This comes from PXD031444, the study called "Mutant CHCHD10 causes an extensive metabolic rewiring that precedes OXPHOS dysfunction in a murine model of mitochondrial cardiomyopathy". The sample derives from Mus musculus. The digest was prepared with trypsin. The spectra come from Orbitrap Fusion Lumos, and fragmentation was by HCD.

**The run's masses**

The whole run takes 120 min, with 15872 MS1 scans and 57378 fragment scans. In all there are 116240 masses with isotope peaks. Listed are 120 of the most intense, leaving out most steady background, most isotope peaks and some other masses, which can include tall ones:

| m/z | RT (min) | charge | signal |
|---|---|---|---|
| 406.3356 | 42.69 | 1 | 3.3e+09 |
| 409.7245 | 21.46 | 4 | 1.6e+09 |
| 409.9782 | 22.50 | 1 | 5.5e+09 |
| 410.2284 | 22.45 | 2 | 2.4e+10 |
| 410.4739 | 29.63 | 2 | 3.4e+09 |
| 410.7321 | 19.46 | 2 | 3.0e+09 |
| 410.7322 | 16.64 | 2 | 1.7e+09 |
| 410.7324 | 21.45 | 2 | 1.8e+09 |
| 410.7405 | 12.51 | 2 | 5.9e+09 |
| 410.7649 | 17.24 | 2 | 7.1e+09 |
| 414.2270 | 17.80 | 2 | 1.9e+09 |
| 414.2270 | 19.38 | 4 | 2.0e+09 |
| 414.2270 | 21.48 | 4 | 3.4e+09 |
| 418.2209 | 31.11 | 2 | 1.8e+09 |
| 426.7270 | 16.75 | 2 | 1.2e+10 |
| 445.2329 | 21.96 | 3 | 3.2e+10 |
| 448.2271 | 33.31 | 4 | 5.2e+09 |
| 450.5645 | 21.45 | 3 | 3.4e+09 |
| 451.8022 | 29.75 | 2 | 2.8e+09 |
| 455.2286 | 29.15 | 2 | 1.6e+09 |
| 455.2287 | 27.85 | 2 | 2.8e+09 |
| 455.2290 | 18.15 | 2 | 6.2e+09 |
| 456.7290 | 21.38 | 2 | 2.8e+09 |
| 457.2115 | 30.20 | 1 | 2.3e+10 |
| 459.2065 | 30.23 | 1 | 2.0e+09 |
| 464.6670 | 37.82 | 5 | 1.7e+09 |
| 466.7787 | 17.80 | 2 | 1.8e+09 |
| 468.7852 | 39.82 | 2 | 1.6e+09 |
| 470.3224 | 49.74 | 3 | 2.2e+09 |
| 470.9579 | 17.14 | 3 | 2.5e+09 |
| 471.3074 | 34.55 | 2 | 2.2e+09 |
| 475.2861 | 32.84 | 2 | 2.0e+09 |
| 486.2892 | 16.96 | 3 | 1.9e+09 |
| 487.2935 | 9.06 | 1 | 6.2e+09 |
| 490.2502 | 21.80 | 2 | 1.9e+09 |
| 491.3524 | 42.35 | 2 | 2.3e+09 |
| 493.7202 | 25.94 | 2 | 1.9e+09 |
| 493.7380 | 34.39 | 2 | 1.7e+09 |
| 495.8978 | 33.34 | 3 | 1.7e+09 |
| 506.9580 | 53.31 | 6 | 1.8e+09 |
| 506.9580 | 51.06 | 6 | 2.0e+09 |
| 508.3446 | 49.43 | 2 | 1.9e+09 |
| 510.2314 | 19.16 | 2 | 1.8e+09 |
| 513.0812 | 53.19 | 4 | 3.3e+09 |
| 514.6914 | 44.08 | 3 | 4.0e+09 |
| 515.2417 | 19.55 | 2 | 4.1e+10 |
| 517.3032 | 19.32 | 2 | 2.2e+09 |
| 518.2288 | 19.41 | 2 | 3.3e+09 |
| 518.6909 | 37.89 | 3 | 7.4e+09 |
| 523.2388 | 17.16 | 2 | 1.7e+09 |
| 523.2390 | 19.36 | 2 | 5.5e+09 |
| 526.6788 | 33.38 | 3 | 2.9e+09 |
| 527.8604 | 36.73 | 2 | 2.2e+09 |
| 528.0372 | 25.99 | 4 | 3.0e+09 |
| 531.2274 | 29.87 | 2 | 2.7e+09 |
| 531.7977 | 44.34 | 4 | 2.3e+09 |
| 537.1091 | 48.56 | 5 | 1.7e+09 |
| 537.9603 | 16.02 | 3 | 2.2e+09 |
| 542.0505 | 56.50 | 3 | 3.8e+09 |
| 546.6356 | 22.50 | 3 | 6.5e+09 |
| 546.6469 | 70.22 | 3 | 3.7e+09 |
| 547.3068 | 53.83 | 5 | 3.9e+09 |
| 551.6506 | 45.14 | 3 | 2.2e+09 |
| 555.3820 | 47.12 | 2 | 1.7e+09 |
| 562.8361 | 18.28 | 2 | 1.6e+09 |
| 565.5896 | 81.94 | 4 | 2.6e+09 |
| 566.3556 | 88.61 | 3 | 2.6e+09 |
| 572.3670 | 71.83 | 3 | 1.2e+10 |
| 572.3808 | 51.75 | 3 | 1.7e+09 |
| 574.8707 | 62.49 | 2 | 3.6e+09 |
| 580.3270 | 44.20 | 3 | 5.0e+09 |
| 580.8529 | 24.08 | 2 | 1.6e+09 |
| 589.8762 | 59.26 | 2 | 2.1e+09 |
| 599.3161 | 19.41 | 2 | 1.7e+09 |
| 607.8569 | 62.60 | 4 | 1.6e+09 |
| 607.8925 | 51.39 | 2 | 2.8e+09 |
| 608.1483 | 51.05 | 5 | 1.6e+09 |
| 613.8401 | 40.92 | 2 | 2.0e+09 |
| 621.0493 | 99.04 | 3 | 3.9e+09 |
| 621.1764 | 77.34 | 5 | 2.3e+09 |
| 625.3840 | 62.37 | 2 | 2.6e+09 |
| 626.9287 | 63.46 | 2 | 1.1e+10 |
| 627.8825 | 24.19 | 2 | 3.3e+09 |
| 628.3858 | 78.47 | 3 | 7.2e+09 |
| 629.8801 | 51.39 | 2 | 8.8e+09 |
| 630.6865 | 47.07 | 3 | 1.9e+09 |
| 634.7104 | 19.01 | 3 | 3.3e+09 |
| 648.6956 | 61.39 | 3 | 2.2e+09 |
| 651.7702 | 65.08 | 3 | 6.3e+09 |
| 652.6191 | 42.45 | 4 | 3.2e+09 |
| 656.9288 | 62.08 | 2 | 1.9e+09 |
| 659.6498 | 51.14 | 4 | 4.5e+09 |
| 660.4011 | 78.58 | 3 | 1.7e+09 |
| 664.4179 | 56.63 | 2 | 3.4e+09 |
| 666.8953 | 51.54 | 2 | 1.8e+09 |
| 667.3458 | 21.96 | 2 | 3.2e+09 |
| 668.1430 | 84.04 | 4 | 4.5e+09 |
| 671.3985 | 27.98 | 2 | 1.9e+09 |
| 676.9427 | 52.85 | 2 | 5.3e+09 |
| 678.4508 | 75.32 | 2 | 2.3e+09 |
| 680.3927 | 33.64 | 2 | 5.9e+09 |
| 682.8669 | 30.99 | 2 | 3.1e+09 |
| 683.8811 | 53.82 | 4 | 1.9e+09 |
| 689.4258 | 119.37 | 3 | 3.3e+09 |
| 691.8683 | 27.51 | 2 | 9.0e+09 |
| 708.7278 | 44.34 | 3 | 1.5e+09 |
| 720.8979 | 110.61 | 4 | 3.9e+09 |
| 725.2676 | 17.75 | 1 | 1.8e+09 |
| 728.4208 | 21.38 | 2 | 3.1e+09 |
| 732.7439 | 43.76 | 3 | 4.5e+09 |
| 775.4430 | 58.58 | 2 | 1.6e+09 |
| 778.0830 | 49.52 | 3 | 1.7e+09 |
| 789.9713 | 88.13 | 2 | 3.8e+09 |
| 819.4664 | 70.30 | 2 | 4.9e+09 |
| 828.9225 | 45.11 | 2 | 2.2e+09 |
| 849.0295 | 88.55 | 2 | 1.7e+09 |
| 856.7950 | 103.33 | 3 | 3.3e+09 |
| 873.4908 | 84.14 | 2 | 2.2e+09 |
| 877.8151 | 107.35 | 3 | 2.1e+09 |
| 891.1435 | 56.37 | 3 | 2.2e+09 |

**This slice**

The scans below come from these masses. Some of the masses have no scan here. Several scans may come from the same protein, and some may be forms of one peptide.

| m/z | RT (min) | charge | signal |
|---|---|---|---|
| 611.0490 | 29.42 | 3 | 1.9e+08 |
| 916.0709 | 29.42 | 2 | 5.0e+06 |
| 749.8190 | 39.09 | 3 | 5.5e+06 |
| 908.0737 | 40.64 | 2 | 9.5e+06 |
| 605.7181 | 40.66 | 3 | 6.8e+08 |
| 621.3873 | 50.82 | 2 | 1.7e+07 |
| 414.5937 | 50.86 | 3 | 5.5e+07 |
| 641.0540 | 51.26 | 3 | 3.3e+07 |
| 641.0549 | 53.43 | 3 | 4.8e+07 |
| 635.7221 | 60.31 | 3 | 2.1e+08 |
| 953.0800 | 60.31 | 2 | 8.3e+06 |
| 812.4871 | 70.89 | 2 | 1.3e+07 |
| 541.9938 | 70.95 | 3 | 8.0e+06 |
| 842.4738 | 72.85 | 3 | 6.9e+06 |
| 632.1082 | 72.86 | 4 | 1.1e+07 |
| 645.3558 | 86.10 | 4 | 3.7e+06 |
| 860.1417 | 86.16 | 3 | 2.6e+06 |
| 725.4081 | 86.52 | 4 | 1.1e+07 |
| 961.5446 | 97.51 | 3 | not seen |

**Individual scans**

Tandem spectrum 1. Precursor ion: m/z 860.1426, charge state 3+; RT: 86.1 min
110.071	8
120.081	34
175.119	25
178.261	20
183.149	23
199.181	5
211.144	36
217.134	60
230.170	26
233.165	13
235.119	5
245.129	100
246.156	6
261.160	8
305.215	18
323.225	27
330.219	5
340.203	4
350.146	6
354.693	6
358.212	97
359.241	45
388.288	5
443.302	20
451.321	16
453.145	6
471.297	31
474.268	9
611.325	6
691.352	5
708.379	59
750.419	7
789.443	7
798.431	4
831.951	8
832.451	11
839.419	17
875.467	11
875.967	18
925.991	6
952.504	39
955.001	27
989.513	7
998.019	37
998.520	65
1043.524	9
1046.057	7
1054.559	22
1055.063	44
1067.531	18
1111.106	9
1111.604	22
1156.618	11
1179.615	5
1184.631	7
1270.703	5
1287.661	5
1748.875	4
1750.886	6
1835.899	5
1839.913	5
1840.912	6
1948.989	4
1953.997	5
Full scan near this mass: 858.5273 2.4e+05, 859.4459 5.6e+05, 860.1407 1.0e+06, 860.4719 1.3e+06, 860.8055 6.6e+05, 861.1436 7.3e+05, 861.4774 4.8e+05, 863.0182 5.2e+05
Candidate: IPFLLSGTSYK[+304.2071]DLMPHDLAR (0.99)
Source protein: Trifunctional enzyme subunit beta, mitochondrial (Hadhb, Q99JY0)
Peak assignments: 175.119 y1+ +R, 246.156 y2+ +A, 359.241 y3+ +L, 474.268 y4+ +D, 611.325 y5+ +H, 708.379 y6+ +P, 354.693 y6++, 839.419 y7+ +M, 952.504 y8+ +L, 1067.531 y9+ +D, 750.419 y10++ +K[+304.2071], 831.951 y11++ +Y, 875.467 y12++ +S, 925.991 y13++ +T, 998.019 y15++ +SG, 1054.559 y16++ +L, 1111.106 y17++ +L, 1184.631 y18++ +F, 211.144 b2+ +IP, 358.212 b3+ +F, 471.297 b4+ +L, 691.352 y6-NH3+, 989.513 y15-NH3++, 340.203 b3-H2O+, 183.149 a2+, 330.219 a3+, 443.302 a4+, 217.134 PF-CO internal, 233.165 FL-CO internal, 235.119 PH internal, 245.129 PF internal, 261.160 FL internal, 350.146 PHD internal, 798.431 SYK[+304.2071]D internal, 110.071 Imm-H, 120.081 Imm-F, 305.215 intact tag, 832.451 y11++ 13C, 875.967 y12++ 13C, 998.520 y15++ 13C, 1055.063 y16++ 13C, 1111.604 y17++ 13C

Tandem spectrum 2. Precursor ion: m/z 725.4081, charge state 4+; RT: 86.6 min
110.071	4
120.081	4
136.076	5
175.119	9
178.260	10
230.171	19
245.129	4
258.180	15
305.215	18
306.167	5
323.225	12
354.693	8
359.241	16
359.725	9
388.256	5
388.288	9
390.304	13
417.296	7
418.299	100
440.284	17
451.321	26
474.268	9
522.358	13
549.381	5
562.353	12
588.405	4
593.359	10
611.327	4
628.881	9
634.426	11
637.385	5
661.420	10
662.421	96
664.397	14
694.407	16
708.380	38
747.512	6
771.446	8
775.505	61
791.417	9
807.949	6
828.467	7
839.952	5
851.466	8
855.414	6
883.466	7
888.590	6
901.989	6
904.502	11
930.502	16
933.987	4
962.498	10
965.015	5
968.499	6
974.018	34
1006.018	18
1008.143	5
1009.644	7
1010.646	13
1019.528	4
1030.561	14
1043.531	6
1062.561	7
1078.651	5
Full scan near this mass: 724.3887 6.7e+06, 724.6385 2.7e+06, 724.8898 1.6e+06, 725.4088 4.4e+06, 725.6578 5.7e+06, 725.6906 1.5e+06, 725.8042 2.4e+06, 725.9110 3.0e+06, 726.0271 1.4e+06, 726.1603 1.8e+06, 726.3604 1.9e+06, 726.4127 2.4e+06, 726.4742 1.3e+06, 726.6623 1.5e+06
Against scan 1, the neutral mass is about 320.20 Da heavier. The peaks in common include scan 1's y1+, y3+, y4+, y5+, y6+ and y6++.
Candidate: [+304.2071]-IPFLLSGTSYK[+304.2071]DLM[+15.9949]PHDLAR (0.99)
Source protein: Trifunctional enzyme subunit beta, mitochondrial (Hadhb, Q99JY0)
Peak assignments: 175.119 y1+ +R, 359.241 y3+ +LA, 474.268 y4+ +D, 611.327 y5+ +H, 306.167 y5++, 708.380 y6+ +P, 354.693 y6++, 855.414 y7+ +M[+15.9949], 968.499 y8+ +L, 839.952 y11++ +YK[+304.2071]D, 883.466 y12++ +S, 933.987 y13++ +T, 962.498 y14++ +G, 1006.018 y15++ +S, 1062.561 y16++ +L, 418.299 b1+ +[+304.2071]-I, 662.421 b3+ +PF, 775.505 b4+ +L, 888.590 b5+ +L, 791.417 y7-CH4SO+, 904.502 y8-CH4SO+, 1019.528 y9-CH4SO+, 807.949 y11-CH4SO++, 851.466 y12-CH4SO++, 901.989 y13-CH4SO++, 930.502 y14-CH4SO++, 974.018 y15-CH4SO++, 1030.561 y16-CH4SO++, 390.304 a1+, 634.426 a3+, 747.512 a4+, 245.129 PF internal, 661.420 K[+304.2071]DL internal, 110.071 Imm-H, 120.081 Imm-F, 136.076 Imm-Y, 305.215 intact tag

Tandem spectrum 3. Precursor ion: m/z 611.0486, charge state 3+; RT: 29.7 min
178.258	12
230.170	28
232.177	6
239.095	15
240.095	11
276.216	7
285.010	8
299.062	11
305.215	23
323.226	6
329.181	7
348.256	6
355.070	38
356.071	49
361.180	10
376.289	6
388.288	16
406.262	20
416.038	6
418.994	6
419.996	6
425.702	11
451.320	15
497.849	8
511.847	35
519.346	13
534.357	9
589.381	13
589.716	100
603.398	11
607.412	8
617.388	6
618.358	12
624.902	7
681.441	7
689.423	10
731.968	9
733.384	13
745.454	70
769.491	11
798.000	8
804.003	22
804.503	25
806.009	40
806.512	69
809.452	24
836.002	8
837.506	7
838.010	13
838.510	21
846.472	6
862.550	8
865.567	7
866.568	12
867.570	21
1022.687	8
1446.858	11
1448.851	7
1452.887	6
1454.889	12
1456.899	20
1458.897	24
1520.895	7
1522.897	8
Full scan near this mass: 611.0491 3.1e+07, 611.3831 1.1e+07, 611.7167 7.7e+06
Candidate: [+304.2071]-TLAK[+304.2071]PNM[+15.9949]K[+304.2071] (0.90)
Source protein: Trifunctional enzyme subunit beta, mitochondrial (Hadhb, Q99JY0)
Peak assignments: 451.320 y1+ +K[+304.2071], 809.452 y4+ +PNM[+15.9949], 406.262 b1+ +[+304.2071]-T, 519.346 b2+ +L, 1022.687 b4+ +AK[+304.2071], 511.847 b4++, 534.357 y2-CH4SO+, 745.454 y4-CH4SO+, 589.716 precursor-CH4SO+++, 305.215 intact tag

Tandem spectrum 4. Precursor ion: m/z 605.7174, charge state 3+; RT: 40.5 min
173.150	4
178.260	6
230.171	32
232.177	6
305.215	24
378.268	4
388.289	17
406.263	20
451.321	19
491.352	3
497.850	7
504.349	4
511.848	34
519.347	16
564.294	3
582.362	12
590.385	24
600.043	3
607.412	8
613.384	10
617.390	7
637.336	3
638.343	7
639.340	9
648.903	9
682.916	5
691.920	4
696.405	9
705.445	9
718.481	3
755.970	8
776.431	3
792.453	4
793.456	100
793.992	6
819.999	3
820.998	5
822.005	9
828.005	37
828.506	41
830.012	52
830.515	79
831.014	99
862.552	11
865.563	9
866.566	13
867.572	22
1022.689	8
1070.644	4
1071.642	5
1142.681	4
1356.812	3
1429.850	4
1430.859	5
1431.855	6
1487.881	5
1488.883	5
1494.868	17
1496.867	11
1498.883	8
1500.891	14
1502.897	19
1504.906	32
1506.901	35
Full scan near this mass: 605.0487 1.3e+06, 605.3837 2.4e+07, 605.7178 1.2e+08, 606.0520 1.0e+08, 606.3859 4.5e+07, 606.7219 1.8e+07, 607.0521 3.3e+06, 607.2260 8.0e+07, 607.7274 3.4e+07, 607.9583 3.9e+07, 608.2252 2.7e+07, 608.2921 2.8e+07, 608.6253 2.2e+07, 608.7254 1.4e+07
Compared with scan 3, this peptide measures about 15.99 Da lighter. Shared peaks include that scan's b1+, b2+, b4+, b4++ and y1+. Shifted by that mass: that scan's y4+ to 793.456.
Candidate: [+304.2071]-TLAK[+304.2071]PNMK[+304.2071] (0.99)
Source protein: Trifunctional enzyme subunit beta, mitochondrial (Hadhb, Q99JY0)
Peak assignments: 451.321 y1+ +K[+304.2071], 582.362 y2+ +M, 696.405 y3+ +N, 793.456 y4+ +P, 613.384 y5++ +K[+304.2071], 648.903 y6++ +A, 705.445 y7++ +L, 406.263 b1+ +[+304.2071]-T, 519.347 b2+ +L, 590.385 b3+ +A, 1022.689 b4+ +K[+304.2071], 511.848 b4++, 617.390 b6++ +PN, 682.916 b7++ +M, 776.431 y4-NH3+, 378.268 a1+, 491.352 a2+, 600.043 precursor-NH3+++, 305.215 intact tag

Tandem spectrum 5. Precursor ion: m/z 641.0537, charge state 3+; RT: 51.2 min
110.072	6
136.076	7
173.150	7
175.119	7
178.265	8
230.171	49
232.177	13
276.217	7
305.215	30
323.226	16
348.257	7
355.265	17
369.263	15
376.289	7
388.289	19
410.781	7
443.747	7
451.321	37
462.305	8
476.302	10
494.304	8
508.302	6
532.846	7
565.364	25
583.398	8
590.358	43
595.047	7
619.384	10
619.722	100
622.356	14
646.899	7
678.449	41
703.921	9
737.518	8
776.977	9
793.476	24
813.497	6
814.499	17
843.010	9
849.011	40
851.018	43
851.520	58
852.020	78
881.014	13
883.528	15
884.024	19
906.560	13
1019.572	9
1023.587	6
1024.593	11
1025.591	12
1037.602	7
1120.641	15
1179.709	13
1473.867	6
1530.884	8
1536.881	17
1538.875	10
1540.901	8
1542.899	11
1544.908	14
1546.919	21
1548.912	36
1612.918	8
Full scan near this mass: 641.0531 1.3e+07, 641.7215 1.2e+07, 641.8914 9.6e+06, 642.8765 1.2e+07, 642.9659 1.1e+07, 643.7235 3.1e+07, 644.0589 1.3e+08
Candidate: [+304.2071]-K[+304.2071]M[+15.9949]MLDLNK[+304.2071] (0.90) / [+304.2071]-K[+304.2071]MM[+15.9949]LDLNK[+304.2071] (0.10)
Same sequence; the site is what is uncertain.
Source protein: Trifunctional enzyme subunit beta, mitochondrial (Hadhb, Q99JY0)
Peak assignments for the leading candidate: 451.321 y1+ +K[+304.2071], 565.364 y2+ +N, 678.449 y3+ +L, 793.476 y4+ +D, 906.560 y5+ +L, 1037.602 y6+ +M, 737.518 b1+ +[+304.2071]-K[+304.2071], 369.263 b1++, 508.302 b3++ +M[+15.9949]M, 622.356 b5++ +LD, 1120.641 y7-CH4SO+, 1179.709 b5-CH4SO+, 619.722 precursor-CH4SO+++, 305.215 intact tag

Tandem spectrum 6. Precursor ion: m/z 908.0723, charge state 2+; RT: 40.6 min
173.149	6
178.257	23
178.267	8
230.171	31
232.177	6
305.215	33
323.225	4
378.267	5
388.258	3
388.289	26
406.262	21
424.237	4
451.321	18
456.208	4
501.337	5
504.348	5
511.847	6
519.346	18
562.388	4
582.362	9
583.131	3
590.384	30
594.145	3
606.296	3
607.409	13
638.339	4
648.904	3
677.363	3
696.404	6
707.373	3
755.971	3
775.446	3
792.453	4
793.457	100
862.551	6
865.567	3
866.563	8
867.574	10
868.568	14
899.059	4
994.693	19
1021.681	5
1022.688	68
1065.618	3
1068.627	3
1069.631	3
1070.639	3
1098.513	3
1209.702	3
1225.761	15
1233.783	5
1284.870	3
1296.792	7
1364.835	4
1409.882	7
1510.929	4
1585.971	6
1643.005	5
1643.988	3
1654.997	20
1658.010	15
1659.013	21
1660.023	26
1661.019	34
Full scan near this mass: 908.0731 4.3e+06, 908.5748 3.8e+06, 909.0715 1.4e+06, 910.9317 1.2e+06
The same neutral mass as scan 4, at another charge and at about the same time. The peaks in common include that scan's b3+, b4+, b4++, y1+, y2+, y3+, y4+ and y6++.
Candidate: [+304.2071]-TLAK[+304.2071]PNMK[+304.2071] (0.99)
Source protein: Trifunctional enzyme subunit beta, mitochondrial (Hadhb, Q99JY0)
Peak assignments: 451.321 y1+ +K[+304.2071], 582.362 y2+ +M, 696.404 y3+ +N, 793.457 y4+ +P, 1225.761 y5+ +K[+304.2071], 1296.792 y6+ +A, 648.904 y6++, 1409.882 y7+ +L, 406.262 b1+ +[+304.2071]-T, 519.346 b2+ +L, 590.384 b3+ +A, 1022.688 b4+ +K[+304.2071], 511.847 b4++, 1233.783 b6+ +PN, 1364.835 b7+ +M, 775.446 y4-H2O+, 501.337 b2-H2O+, 378.267 a1+, 562.388 a3+, 994.693 a4+, 899.059 precursor-H2O++, 504.348 AK[+304.2071] internal, 305.215 intact tag

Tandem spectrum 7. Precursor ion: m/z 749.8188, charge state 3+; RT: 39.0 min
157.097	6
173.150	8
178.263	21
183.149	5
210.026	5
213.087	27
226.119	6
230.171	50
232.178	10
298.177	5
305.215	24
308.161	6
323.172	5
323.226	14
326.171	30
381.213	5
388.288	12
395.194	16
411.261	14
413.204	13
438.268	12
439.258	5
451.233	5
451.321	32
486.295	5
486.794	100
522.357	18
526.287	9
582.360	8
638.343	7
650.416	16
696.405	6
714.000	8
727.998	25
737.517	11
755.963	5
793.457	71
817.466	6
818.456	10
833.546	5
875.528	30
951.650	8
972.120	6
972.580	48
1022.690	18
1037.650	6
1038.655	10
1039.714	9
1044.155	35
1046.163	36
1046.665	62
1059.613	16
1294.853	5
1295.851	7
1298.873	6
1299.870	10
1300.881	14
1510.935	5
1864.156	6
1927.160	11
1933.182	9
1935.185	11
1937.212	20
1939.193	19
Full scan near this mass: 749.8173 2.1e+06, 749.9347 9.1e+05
Against scan 4, this peptide measures about 432.30 Da heavier. Recurring here: scan 4's y1+, y2+, y3+ and y4+. Moved by the same mass, divided by the ion's charge: scan 4's b2+ to 951.650 (b3+ here), b3+ to 1022.690 (b4+ here), b4++ to 727.998 (b5++ here), b6++ to 833.546 (b7++ here).
Candidate: [+304.2071]-K[+304.2071]TLAK[+304.2071]PNMK[+304.2071] (0.99)
Source protein: Trifunctional enzyme subunit beta, mitochondrial (Hadhb, Q99JY0)
Peak assignments: 451.321 y1+ +K[+304.2071], 582.360 y2+ +M, 696.405 y3+ +N, 793.457 y4+ +P, 1510.935 y8+, 755.963 y8++, 737.517 b1+ +[+304.2071]-K[+304.2071], 951.650 b3+ +TL, 1022.690 b4+ +A, 727.998 b5++ +K[+304.2071], 833.546 b7++ +PN, 305.215 intact tag

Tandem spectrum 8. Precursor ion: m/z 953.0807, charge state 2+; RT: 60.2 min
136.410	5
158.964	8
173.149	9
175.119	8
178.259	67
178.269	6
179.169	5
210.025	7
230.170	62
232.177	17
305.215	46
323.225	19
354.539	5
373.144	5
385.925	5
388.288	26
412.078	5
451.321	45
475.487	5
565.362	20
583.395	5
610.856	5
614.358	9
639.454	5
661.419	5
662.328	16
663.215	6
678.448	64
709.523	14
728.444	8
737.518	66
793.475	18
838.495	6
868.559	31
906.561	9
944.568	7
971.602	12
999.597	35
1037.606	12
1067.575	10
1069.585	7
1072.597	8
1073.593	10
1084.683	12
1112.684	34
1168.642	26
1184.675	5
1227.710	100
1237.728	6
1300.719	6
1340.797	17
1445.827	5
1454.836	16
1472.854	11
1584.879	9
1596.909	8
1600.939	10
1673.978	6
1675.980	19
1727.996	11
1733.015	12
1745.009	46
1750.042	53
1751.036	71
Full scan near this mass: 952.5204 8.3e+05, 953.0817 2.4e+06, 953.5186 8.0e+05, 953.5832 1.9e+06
Relative to scan 5, this peptide measures about 15.99 Da lighter. Shared peaks include scan 5's b1+, y1+, y2+, y3+, y4+, y5+ and y6+. Shifted by that mass, divided by the ion's charge: that scan's b5++ to 614.358.
Candidate: [+304.2071]-K[+304.2071]MMLDLNK[+304.2071] (0.99)
Source protein: Trifunctional enzyme subunit beta, mitochondrial (Hadhb, Q99JY0)
Peak assignments: 451.321 y1+ +K[+304.2071], 565.362 y2+ +N, 678.448 y3+ +L, 793.475 y4+ +D, 906.561 y5+ +L, 1037.606 y6+ +M, 1168.642 y7+ +M, 737.518 b1+ +[+304.2071]-K[+304.2071], 868.559 b2+ +M, 999.597 b3+ +M, 1112.684 b4+ +L, 1227.710 b5+ +D, 614.358 b5++, 1340.797 b6+ +L, 1454.836 b7+ +N, 661.419 y3-NH3+, 709.523 a1+, 971.602 a3+, 1084.683 a4+, 944.568 precursor-NH3++, 305.215 intact tag

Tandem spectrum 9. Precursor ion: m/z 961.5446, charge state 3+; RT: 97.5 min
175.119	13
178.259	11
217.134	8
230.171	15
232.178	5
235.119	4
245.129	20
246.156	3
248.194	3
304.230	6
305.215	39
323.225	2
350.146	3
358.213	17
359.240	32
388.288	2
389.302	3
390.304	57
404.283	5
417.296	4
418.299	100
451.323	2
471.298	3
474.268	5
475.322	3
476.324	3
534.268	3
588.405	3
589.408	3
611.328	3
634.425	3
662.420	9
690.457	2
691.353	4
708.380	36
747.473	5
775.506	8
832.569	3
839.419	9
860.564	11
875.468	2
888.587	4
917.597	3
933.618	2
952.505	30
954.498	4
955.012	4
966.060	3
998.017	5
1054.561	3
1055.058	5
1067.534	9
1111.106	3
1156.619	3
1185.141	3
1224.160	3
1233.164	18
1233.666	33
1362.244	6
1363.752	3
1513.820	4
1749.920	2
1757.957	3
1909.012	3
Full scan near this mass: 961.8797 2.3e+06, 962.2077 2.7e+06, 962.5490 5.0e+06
Compared with scan 1, the neutral mass is about 304.21 Da heavier. The peaks in common include scan 1's y6+, y7+, y8+, y9+, y12++, y15++, y16++ and y17++. Shifted by that mass: that scan's b3+ to 662.420, b4+ to 775.506.
Candidate: [+304.2071]-IPFLLSGTSYK[+304.2071]DLMPHDLAR (0.99)
Source protein: Trifunctional enzyme subunit beta, mitochondrial (Hadhb, Q99JY0)
Peak assignments: 175.119 y1+ +R, 246.156 y2+ +A, 359.240 y3+ +L, 474.268 y4+ +D, 611.328 y5+ +H, 708.380 y6+ +P, 839.419 y7+ +M, 952.505 y8+ +L, 1067.534 y9+ +D, 534.268 y9++, 1749.920 y12+ +SYK[+304.2071], 875.468 y12++, 954.498 y14++ +GT, 998.017 y15++ +S, 1054.561 y16++ +L, 1111.106 y17++ +L, 1233.164 y19++ +PF, 418.299 b1+ +[+304.2071]-I, 662.420 b3+ +PF, 775.506 b4+ +L, 888.587 b5+ +L, 966.060 b12++, 691.353 y6-NH3+, 1224.160 y19-H2O++, 390.304 a1+, 634.425 a3+, 217.134 PF-CO internal, 235.119 PH internal, 245.129 PF internal, 350.146 PHD internal, 358.213 PFL internal, 471.298 PFLL internal, 305.215 intact tag, 1055.058 y16++ 13C, 1233.666 y19++ 13C

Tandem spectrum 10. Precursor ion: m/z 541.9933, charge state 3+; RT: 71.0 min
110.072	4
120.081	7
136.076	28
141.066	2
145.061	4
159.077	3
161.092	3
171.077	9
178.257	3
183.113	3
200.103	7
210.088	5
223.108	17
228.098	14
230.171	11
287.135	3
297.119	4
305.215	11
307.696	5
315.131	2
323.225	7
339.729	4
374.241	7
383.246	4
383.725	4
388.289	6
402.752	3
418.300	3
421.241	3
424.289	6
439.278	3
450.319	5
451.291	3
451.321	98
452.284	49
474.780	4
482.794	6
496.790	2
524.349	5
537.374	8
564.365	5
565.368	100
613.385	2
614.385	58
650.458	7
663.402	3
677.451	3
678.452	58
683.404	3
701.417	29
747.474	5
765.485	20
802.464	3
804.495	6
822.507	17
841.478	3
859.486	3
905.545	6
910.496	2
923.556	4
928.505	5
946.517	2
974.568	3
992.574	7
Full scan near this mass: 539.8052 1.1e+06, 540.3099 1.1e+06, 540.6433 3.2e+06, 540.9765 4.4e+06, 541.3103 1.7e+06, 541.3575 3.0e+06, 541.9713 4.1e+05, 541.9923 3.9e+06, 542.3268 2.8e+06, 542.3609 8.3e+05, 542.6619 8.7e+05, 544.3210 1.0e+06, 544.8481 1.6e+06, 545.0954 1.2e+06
Candidate: [+304.2071]-FLLSGTSYK[+304.2071] (0.99)
Source protein: Trifunctional enzyme subunit beta, mitochondrial (Hadhb, Q99JY0)
Peak assignments: 451.321 y1+ +K[+304.2071], 614.385 y2+ +Y, 307.696 y2++, 701.417 y3+ +S, 802.464 y4+ +T, 859.486 y5+ +G, 946.517 y6+ +S, 452.284 b1+ +[+304.2071]-F, 565.368 b2+ +L, 678.452 b3+ +L, 765.485 b4+ +S, 822.507 b5+ +G, 923.556 b6+ +T, 683.404 y3-H2O+, 841.478 y5-H2O+, 421.241 y5-H2O++, 928.505 y6-H2O+, 747.474 b4-H2O+, 804.495 b5-H2O+, 905.545 b6-H2O+, 992.574 b7-H2O+, 424.289 a1+, 537.374 a2+, 650.458 a3+, 141.066 GT-H2O internal, 145.061 SG internal, 159.077 GT internal, 120.081 Imm-F, 136.076 Imm-Y, 305.215 intact tag

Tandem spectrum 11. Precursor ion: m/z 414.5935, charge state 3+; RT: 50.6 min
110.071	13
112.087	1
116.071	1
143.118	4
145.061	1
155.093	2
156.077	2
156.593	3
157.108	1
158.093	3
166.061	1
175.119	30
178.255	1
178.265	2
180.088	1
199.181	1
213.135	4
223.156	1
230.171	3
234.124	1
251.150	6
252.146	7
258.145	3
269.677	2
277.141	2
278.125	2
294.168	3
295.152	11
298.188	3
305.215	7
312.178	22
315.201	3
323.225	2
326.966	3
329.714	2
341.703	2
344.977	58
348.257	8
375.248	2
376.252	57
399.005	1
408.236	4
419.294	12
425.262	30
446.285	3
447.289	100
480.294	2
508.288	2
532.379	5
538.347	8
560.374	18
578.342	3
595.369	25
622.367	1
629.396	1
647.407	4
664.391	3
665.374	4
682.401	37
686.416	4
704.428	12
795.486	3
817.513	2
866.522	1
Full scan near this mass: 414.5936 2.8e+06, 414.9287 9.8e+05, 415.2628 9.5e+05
Candidate: [+304.2071]-AALSGLLHR (0.99)
Source protein: Trifunctional enzyme subunit beta, mitochondrial (Hadhb, Q99JY0)
Peak assignments: 175.119 y1+ +R, 312.178 y2+ +H, 156.593 y2++, 425.262 y3+ +L, 213.135 y3++, 538.347 y4+ +L, 269.677 y4++, 595.369 y5+ +G, 298.188 y5++, 682.401 y6+ +S, 341.703 y6++, 795.486 y7+ +L, 866.522 y8+ +A, 376.252 b1+ +[+304.2071]-A, 447.289 b2+ +A, 560.374 b3+ +L, 647.407 b4+ +S, 704.428 b5+ +G, 817.513 b6+ +L, 157.108 y1-H2O+, 158.093 y1-NH3+, 294.168 y2-H2O+, 295.152 y2-NH3+, 408.236 y3-NH3+, 578.342 y5-NH3+, 664.391 y6-H2O+, 665.374 y6-NH3+, 629.396 b4-H2O+, 686.416 b5-H2O+, 348.257 a1+, 419.294 a2+, 532.379 a3+, 145.061 SG internal, 223.156 LH-CO internal, 251.150 LH internal, 258.145 LSG internal, 110.071 Imm-H, 112.087 Imm-R-NH3, 305.215 intact tag

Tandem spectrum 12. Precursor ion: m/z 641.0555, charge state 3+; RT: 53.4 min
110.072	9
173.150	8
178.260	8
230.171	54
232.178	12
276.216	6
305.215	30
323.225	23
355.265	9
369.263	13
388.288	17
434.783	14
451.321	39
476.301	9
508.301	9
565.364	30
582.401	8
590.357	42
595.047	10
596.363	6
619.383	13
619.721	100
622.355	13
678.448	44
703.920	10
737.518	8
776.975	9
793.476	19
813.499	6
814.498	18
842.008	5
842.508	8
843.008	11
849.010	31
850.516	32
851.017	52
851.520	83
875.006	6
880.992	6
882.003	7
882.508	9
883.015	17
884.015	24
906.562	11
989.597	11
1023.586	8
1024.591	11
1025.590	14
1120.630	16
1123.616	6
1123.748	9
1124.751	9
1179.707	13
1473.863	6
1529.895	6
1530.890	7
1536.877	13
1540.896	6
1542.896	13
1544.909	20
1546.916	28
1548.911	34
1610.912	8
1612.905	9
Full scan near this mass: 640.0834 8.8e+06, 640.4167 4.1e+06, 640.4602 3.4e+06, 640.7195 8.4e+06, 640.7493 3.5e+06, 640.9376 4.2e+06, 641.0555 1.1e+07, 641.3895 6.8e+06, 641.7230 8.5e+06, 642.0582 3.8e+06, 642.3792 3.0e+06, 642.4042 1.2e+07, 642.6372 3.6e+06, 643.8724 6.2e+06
The same precursor as scan 5, but 2 min later. A modification may sit on another residue here, which would move the fragments between the two sites. The peaks in common include that scan's b1++, b3++, b5++, y1+, y2+, y3+, y4+ and y5+.
Candidate: [+304.2071]-K[+304.2071]MM[+15.9949]LDLNK[+304.2071] (0.95)
Source protein: Trifunctional enzyme subunit beta, mitochondrial (Hadhb, Q99JY0)
Peak assignments: 451.321 y1+ +K[+304.2071], 565.364 y2+ +N, 678.448 y3+ +L, 793.476 y4+ +D, 906.562 y5+ +L, 737.518 b1+ +[+304.2071]-K[+304.2071], 369.263 b1++, 434.783 b2++ +M, 508.301 b3++ +M[+15.9949], 622.355 b5++ +LD, 989.597 y6-CH4SO+, 1179.707 b5-CH4SO+, 619.721 precursor-CH4SO+++, 305.215 intact tag

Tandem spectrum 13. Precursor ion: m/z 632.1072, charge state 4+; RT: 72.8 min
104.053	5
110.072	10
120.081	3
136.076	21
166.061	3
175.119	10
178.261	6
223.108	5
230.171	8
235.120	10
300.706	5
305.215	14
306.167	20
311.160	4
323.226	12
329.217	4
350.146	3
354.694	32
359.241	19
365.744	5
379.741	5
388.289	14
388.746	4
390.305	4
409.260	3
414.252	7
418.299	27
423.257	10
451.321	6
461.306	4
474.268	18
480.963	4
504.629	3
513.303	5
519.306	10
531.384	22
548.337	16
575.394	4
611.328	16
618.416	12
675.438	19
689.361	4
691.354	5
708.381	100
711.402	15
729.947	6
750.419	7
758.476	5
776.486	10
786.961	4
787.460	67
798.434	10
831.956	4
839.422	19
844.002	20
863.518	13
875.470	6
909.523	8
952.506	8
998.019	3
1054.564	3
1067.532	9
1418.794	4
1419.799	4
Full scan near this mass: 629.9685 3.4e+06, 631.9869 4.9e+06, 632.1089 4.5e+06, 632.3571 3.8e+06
Relative to scan 1, the neutral mass is about 53.01 Da lighter. Recurring here: scan 1's y7+, y8+, y9+, y10++, y11++, y12++, y15++ and y16++. Shifted by that mass: that scan's b4+ to 418.299 (b1+ here).
Candidate: [+304.2071]-LLSGTSYK[+304.2071]DLMPHDLAR (0.99)
Source protein: Trifunctional enzyme subunit beta, mitochondrial (Hadhb, Q99JY0)
Peak assignments: 175.119 y1+ +R, 359.241 y3+ +LA, 474.268 y4+ +D, 611.328 y5+ +H, 306.167 y5++, 708.381 y6+ +P, 354.694 y6++, 839.422 y7+ +M, 952.506 y8+ +L, 1067.532 y9+ +D, 750.419 y10++ +K[+304.2071], 831.956 y11++ +Y, 875.470 y12++ +S, 998.019 y15++ +SGT, 1054.564 y16++ +L, 418.299 b1+ +[+304.2071]-L, 531.384 b2+ +L, 618.416 b3+ +S, 675.438 b4+ +G, 776.486 b5+ +T, 863.518 b6+ +S, 729.947 b8++ +YK[+304.2071], 787.460 b9++ +D, 844.002 b10++ +L, 909.523 b11++ +M, 691.354 y6-NH3+, 758.476 b5-H2O+, 390.305 a1+, 235.120 PH internal, 350.146 PHD internal, 548.337 K[+304.2071]D internal, 711.402 YK[+304.2071]D internal, 798.434 SYK[+304.2071]D internal, 104.053 Imm-M, 110.072 Imm-H, 136.076 Imm-Y, 305.215 intact tag

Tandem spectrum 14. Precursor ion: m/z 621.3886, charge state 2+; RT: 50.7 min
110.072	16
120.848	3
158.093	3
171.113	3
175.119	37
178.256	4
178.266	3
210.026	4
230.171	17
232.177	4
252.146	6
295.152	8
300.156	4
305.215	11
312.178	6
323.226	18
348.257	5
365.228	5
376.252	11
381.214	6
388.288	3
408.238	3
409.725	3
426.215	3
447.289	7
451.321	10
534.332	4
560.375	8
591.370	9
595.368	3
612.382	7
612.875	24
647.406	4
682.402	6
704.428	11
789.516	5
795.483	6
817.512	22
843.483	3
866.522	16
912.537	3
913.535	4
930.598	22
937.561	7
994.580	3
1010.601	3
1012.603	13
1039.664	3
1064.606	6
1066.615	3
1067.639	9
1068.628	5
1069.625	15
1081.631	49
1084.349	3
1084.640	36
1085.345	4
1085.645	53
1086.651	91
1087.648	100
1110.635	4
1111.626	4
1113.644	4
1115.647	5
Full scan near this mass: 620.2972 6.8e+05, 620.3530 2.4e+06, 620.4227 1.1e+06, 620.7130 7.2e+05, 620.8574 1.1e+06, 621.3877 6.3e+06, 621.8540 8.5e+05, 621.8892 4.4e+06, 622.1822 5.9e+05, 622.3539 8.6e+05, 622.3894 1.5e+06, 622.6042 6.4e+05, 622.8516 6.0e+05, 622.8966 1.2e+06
Same neutral mass as scan 11, at another charge and at about the same time. The peaks in common include that scan's b5+, b6+, y1+, y2+, y5+, y6+, y7+ and y8+.
Candidate: [+304.2071]-AALSGLLHR (0.99)
Source protein: Trifunctional enzyme subunit beta, mitochondrial (Hadhb, Q99JY0)
Peak assignments: 175.119 y1+ +R, 312.178 y2+ +H, 595.368 y5+ +GLL, 682.402 y6+ +S, 795.483 y7+ +L, 866.522 y8+ +A, 376.252 b1+ +[+304.2071]-A, 447.289 b2+ +A, 560.375 b3+ +L, 647.406 b4+ +S, 704.428 b5+ +G, 817.512 b6+ +L, 930.598 b7+ +L, 534.332 b8++ +H, 158.093 y1-NH3+, 295.152 y2-NH3+, 408.238 y3-NH3+, 348.257 a1+, 789.516 a6+, 612.382 precursor-H2O++, 612.875 precursor-NH3++, 110.072 Imm-H, 305.215 intact tag

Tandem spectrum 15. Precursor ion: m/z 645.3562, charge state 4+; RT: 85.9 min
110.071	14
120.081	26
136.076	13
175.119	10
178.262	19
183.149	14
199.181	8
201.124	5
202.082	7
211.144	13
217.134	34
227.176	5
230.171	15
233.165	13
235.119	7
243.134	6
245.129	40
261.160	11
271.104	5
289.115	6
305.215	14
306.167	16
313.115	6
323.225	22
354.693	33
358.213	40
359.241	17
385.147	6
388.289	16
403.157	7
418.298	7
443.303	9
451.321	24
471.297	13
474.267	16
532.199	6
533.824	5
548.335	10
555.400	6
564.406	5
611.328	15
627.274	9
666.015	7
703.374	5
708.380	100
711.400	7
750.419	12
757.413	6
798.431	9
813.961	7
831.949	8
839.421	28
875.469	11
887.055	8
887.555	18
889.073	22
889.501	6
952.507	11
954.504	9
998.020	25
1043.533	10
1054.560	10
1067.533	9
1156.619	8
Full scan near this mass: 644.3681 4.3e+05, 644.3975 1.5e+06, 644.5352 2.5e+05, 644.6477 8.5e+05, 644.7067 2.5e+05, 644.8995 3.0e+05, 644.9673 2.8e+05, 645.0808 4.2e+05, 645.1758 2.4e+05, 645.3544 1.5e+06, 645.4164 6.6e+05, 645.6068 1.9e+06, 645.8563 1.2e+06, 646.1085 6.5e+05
The same neutral mass as scan 1, in a different charge state and at about the same time. Shared peaks include that scan's y7+, y8+, y9+, y10++, y11++, y12++, y15++ and y16++.
Candidate: IPFLLSGTSYK[+304.2071]DLMPHDLAR (0.99)
Source protein: Trifunctional enzyme subunit beta, mitochondrial (Hadhb, Q99JY0)
Peak assignments: 175.119 y1+ +R, 359.241 y3+ +LA, 474.267 y4+ +D, 611.328 y5+ +H, 306.167 y5++, 708.380 y6+ +P, 354.693 y6++, 839.421 y7+ +M, 952.507 y8+ +L, 1067.533 y9+ +D, 750.419 y10++ +K[+304.2071], 831.949 y11++ +Y, 875.469 y12++ +S, 954.504 y14++ +GT, 998.020 y15++ +S, 1054.560 y16++ +L, 703.374 y16+++, 211.144 b2+ +IP, 358.213 b3+ +F, 471.297 b4+ +L, 813.961 b12++, 183.149 a2+, 443.303 a4+, 199.181 LL-CO internal, 201.124 LS internal, 217.134 PF-CO internal, 227.176 LL internal, 233.165 FL-CO internal, 235.119 PH internal, 245.129 PF internal, 261.160 FL internal, 548.335 K[+304.2071]D internal, 711.400 YK[+304.2071]D internal, 798.431 SYK[+304.2071]D internal, 110.071 Imm-H, 120.081 Imm-F, 136.076 Imm-Y, 305.215 intact tag

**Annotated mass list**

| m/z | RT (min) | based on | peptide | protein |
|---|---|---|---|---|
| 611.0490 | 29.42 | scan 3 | [+304.2071]-TLAK[+304.2071]PNM[+15.9949]K[+304.2071] | Hadhb |
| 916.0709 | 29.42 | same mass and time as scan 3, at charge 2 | [+304.2071]-TLAK[+304.2071]PNM[+15.9949]K[+304.2071] | Hadhb |
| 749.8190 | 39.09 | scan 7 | [+304.2071]-K[+304.2071]TLAK[+304.2071]PNMK[+304.2071] | Hadhb |
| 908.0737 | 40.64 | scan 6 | [+304.2071]-TLAK[+304.2071]PNMK[+304.2071] | Hadhb |
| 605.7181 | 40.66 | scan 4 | [+304.2071]-TLAK[+304.2071]PNMK[+304.2071] | Hadhb |
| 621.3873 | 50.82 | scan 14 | [+304.2071]-AALSGLLHR | Hadhb |
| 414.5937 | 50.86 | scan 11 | [+304.2071]-AALSGLLHR | Hadhb |
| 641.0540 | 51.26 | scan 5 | [+304.2071]-K[+304.2071]M[+15.9949]MLDLNK[+304.2071] (site uncertain) | Hadhb |
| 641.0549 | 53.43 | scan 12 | [+304.2071]-K[+304.2071]MM[+15.9949]LDLNK[+304.2071] | Hadhb |
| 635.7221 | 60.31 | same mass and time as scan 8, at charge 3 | [+304.2071]-K[+304.2071]MMLDLNK[+304.2071] | Hadhb |
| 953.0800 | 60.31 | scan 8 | [+304.2071]-K[+304.2071]MMLDLNK[+304.2071] | Hadhb |
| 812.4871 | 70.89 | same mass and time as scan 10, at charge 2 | [+304.2071]-FLLSGTSYK[+304.2071] | Hadhb |
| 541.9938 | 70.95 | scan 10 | [+304.2071]-FLLSGTSYK[+304.2071] | Hadhb |
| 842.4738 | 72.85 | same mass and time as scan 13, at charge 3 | [+304.2071]-LLSGTSYK[+304.2071]DLMPHDLAR | Hadhb |
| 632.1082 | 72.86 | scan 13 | [+304.2071]-LLSGTSYK[+304.2071]DLMPHDLAR | Hadhb |
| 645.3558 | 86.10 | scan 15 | IPFLLSGTSYK[+304.2071]DLMPHDLAR | Hadhb |
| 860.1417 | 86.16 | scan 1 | IPFLLSGTSYK[+304.2071]DLMPHDLAR | Hadhb |
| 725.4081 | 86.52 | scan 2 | [+304.2071]-IPFLLSGTSYK[+304.2071]DLM[+15.9949]PHDLAR | Hadhb |
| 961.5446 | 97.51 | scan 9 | [+304.2071]-IPFLLSGTSYK[+304.2071]DLMPHDLAR | Hadhb |

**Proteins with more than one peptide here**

- Scans 1, 2, 3, 4, 5, 6, 7, 8, 9, 10, 11, 12, 13, 14 and 15: 7 peptides of Trifunctional enzyme subunit beta, mitochondrial (Hadhb, Q99JY0). These scans cover residues 45-53, 63-91 and 182-189 of its 475 residues.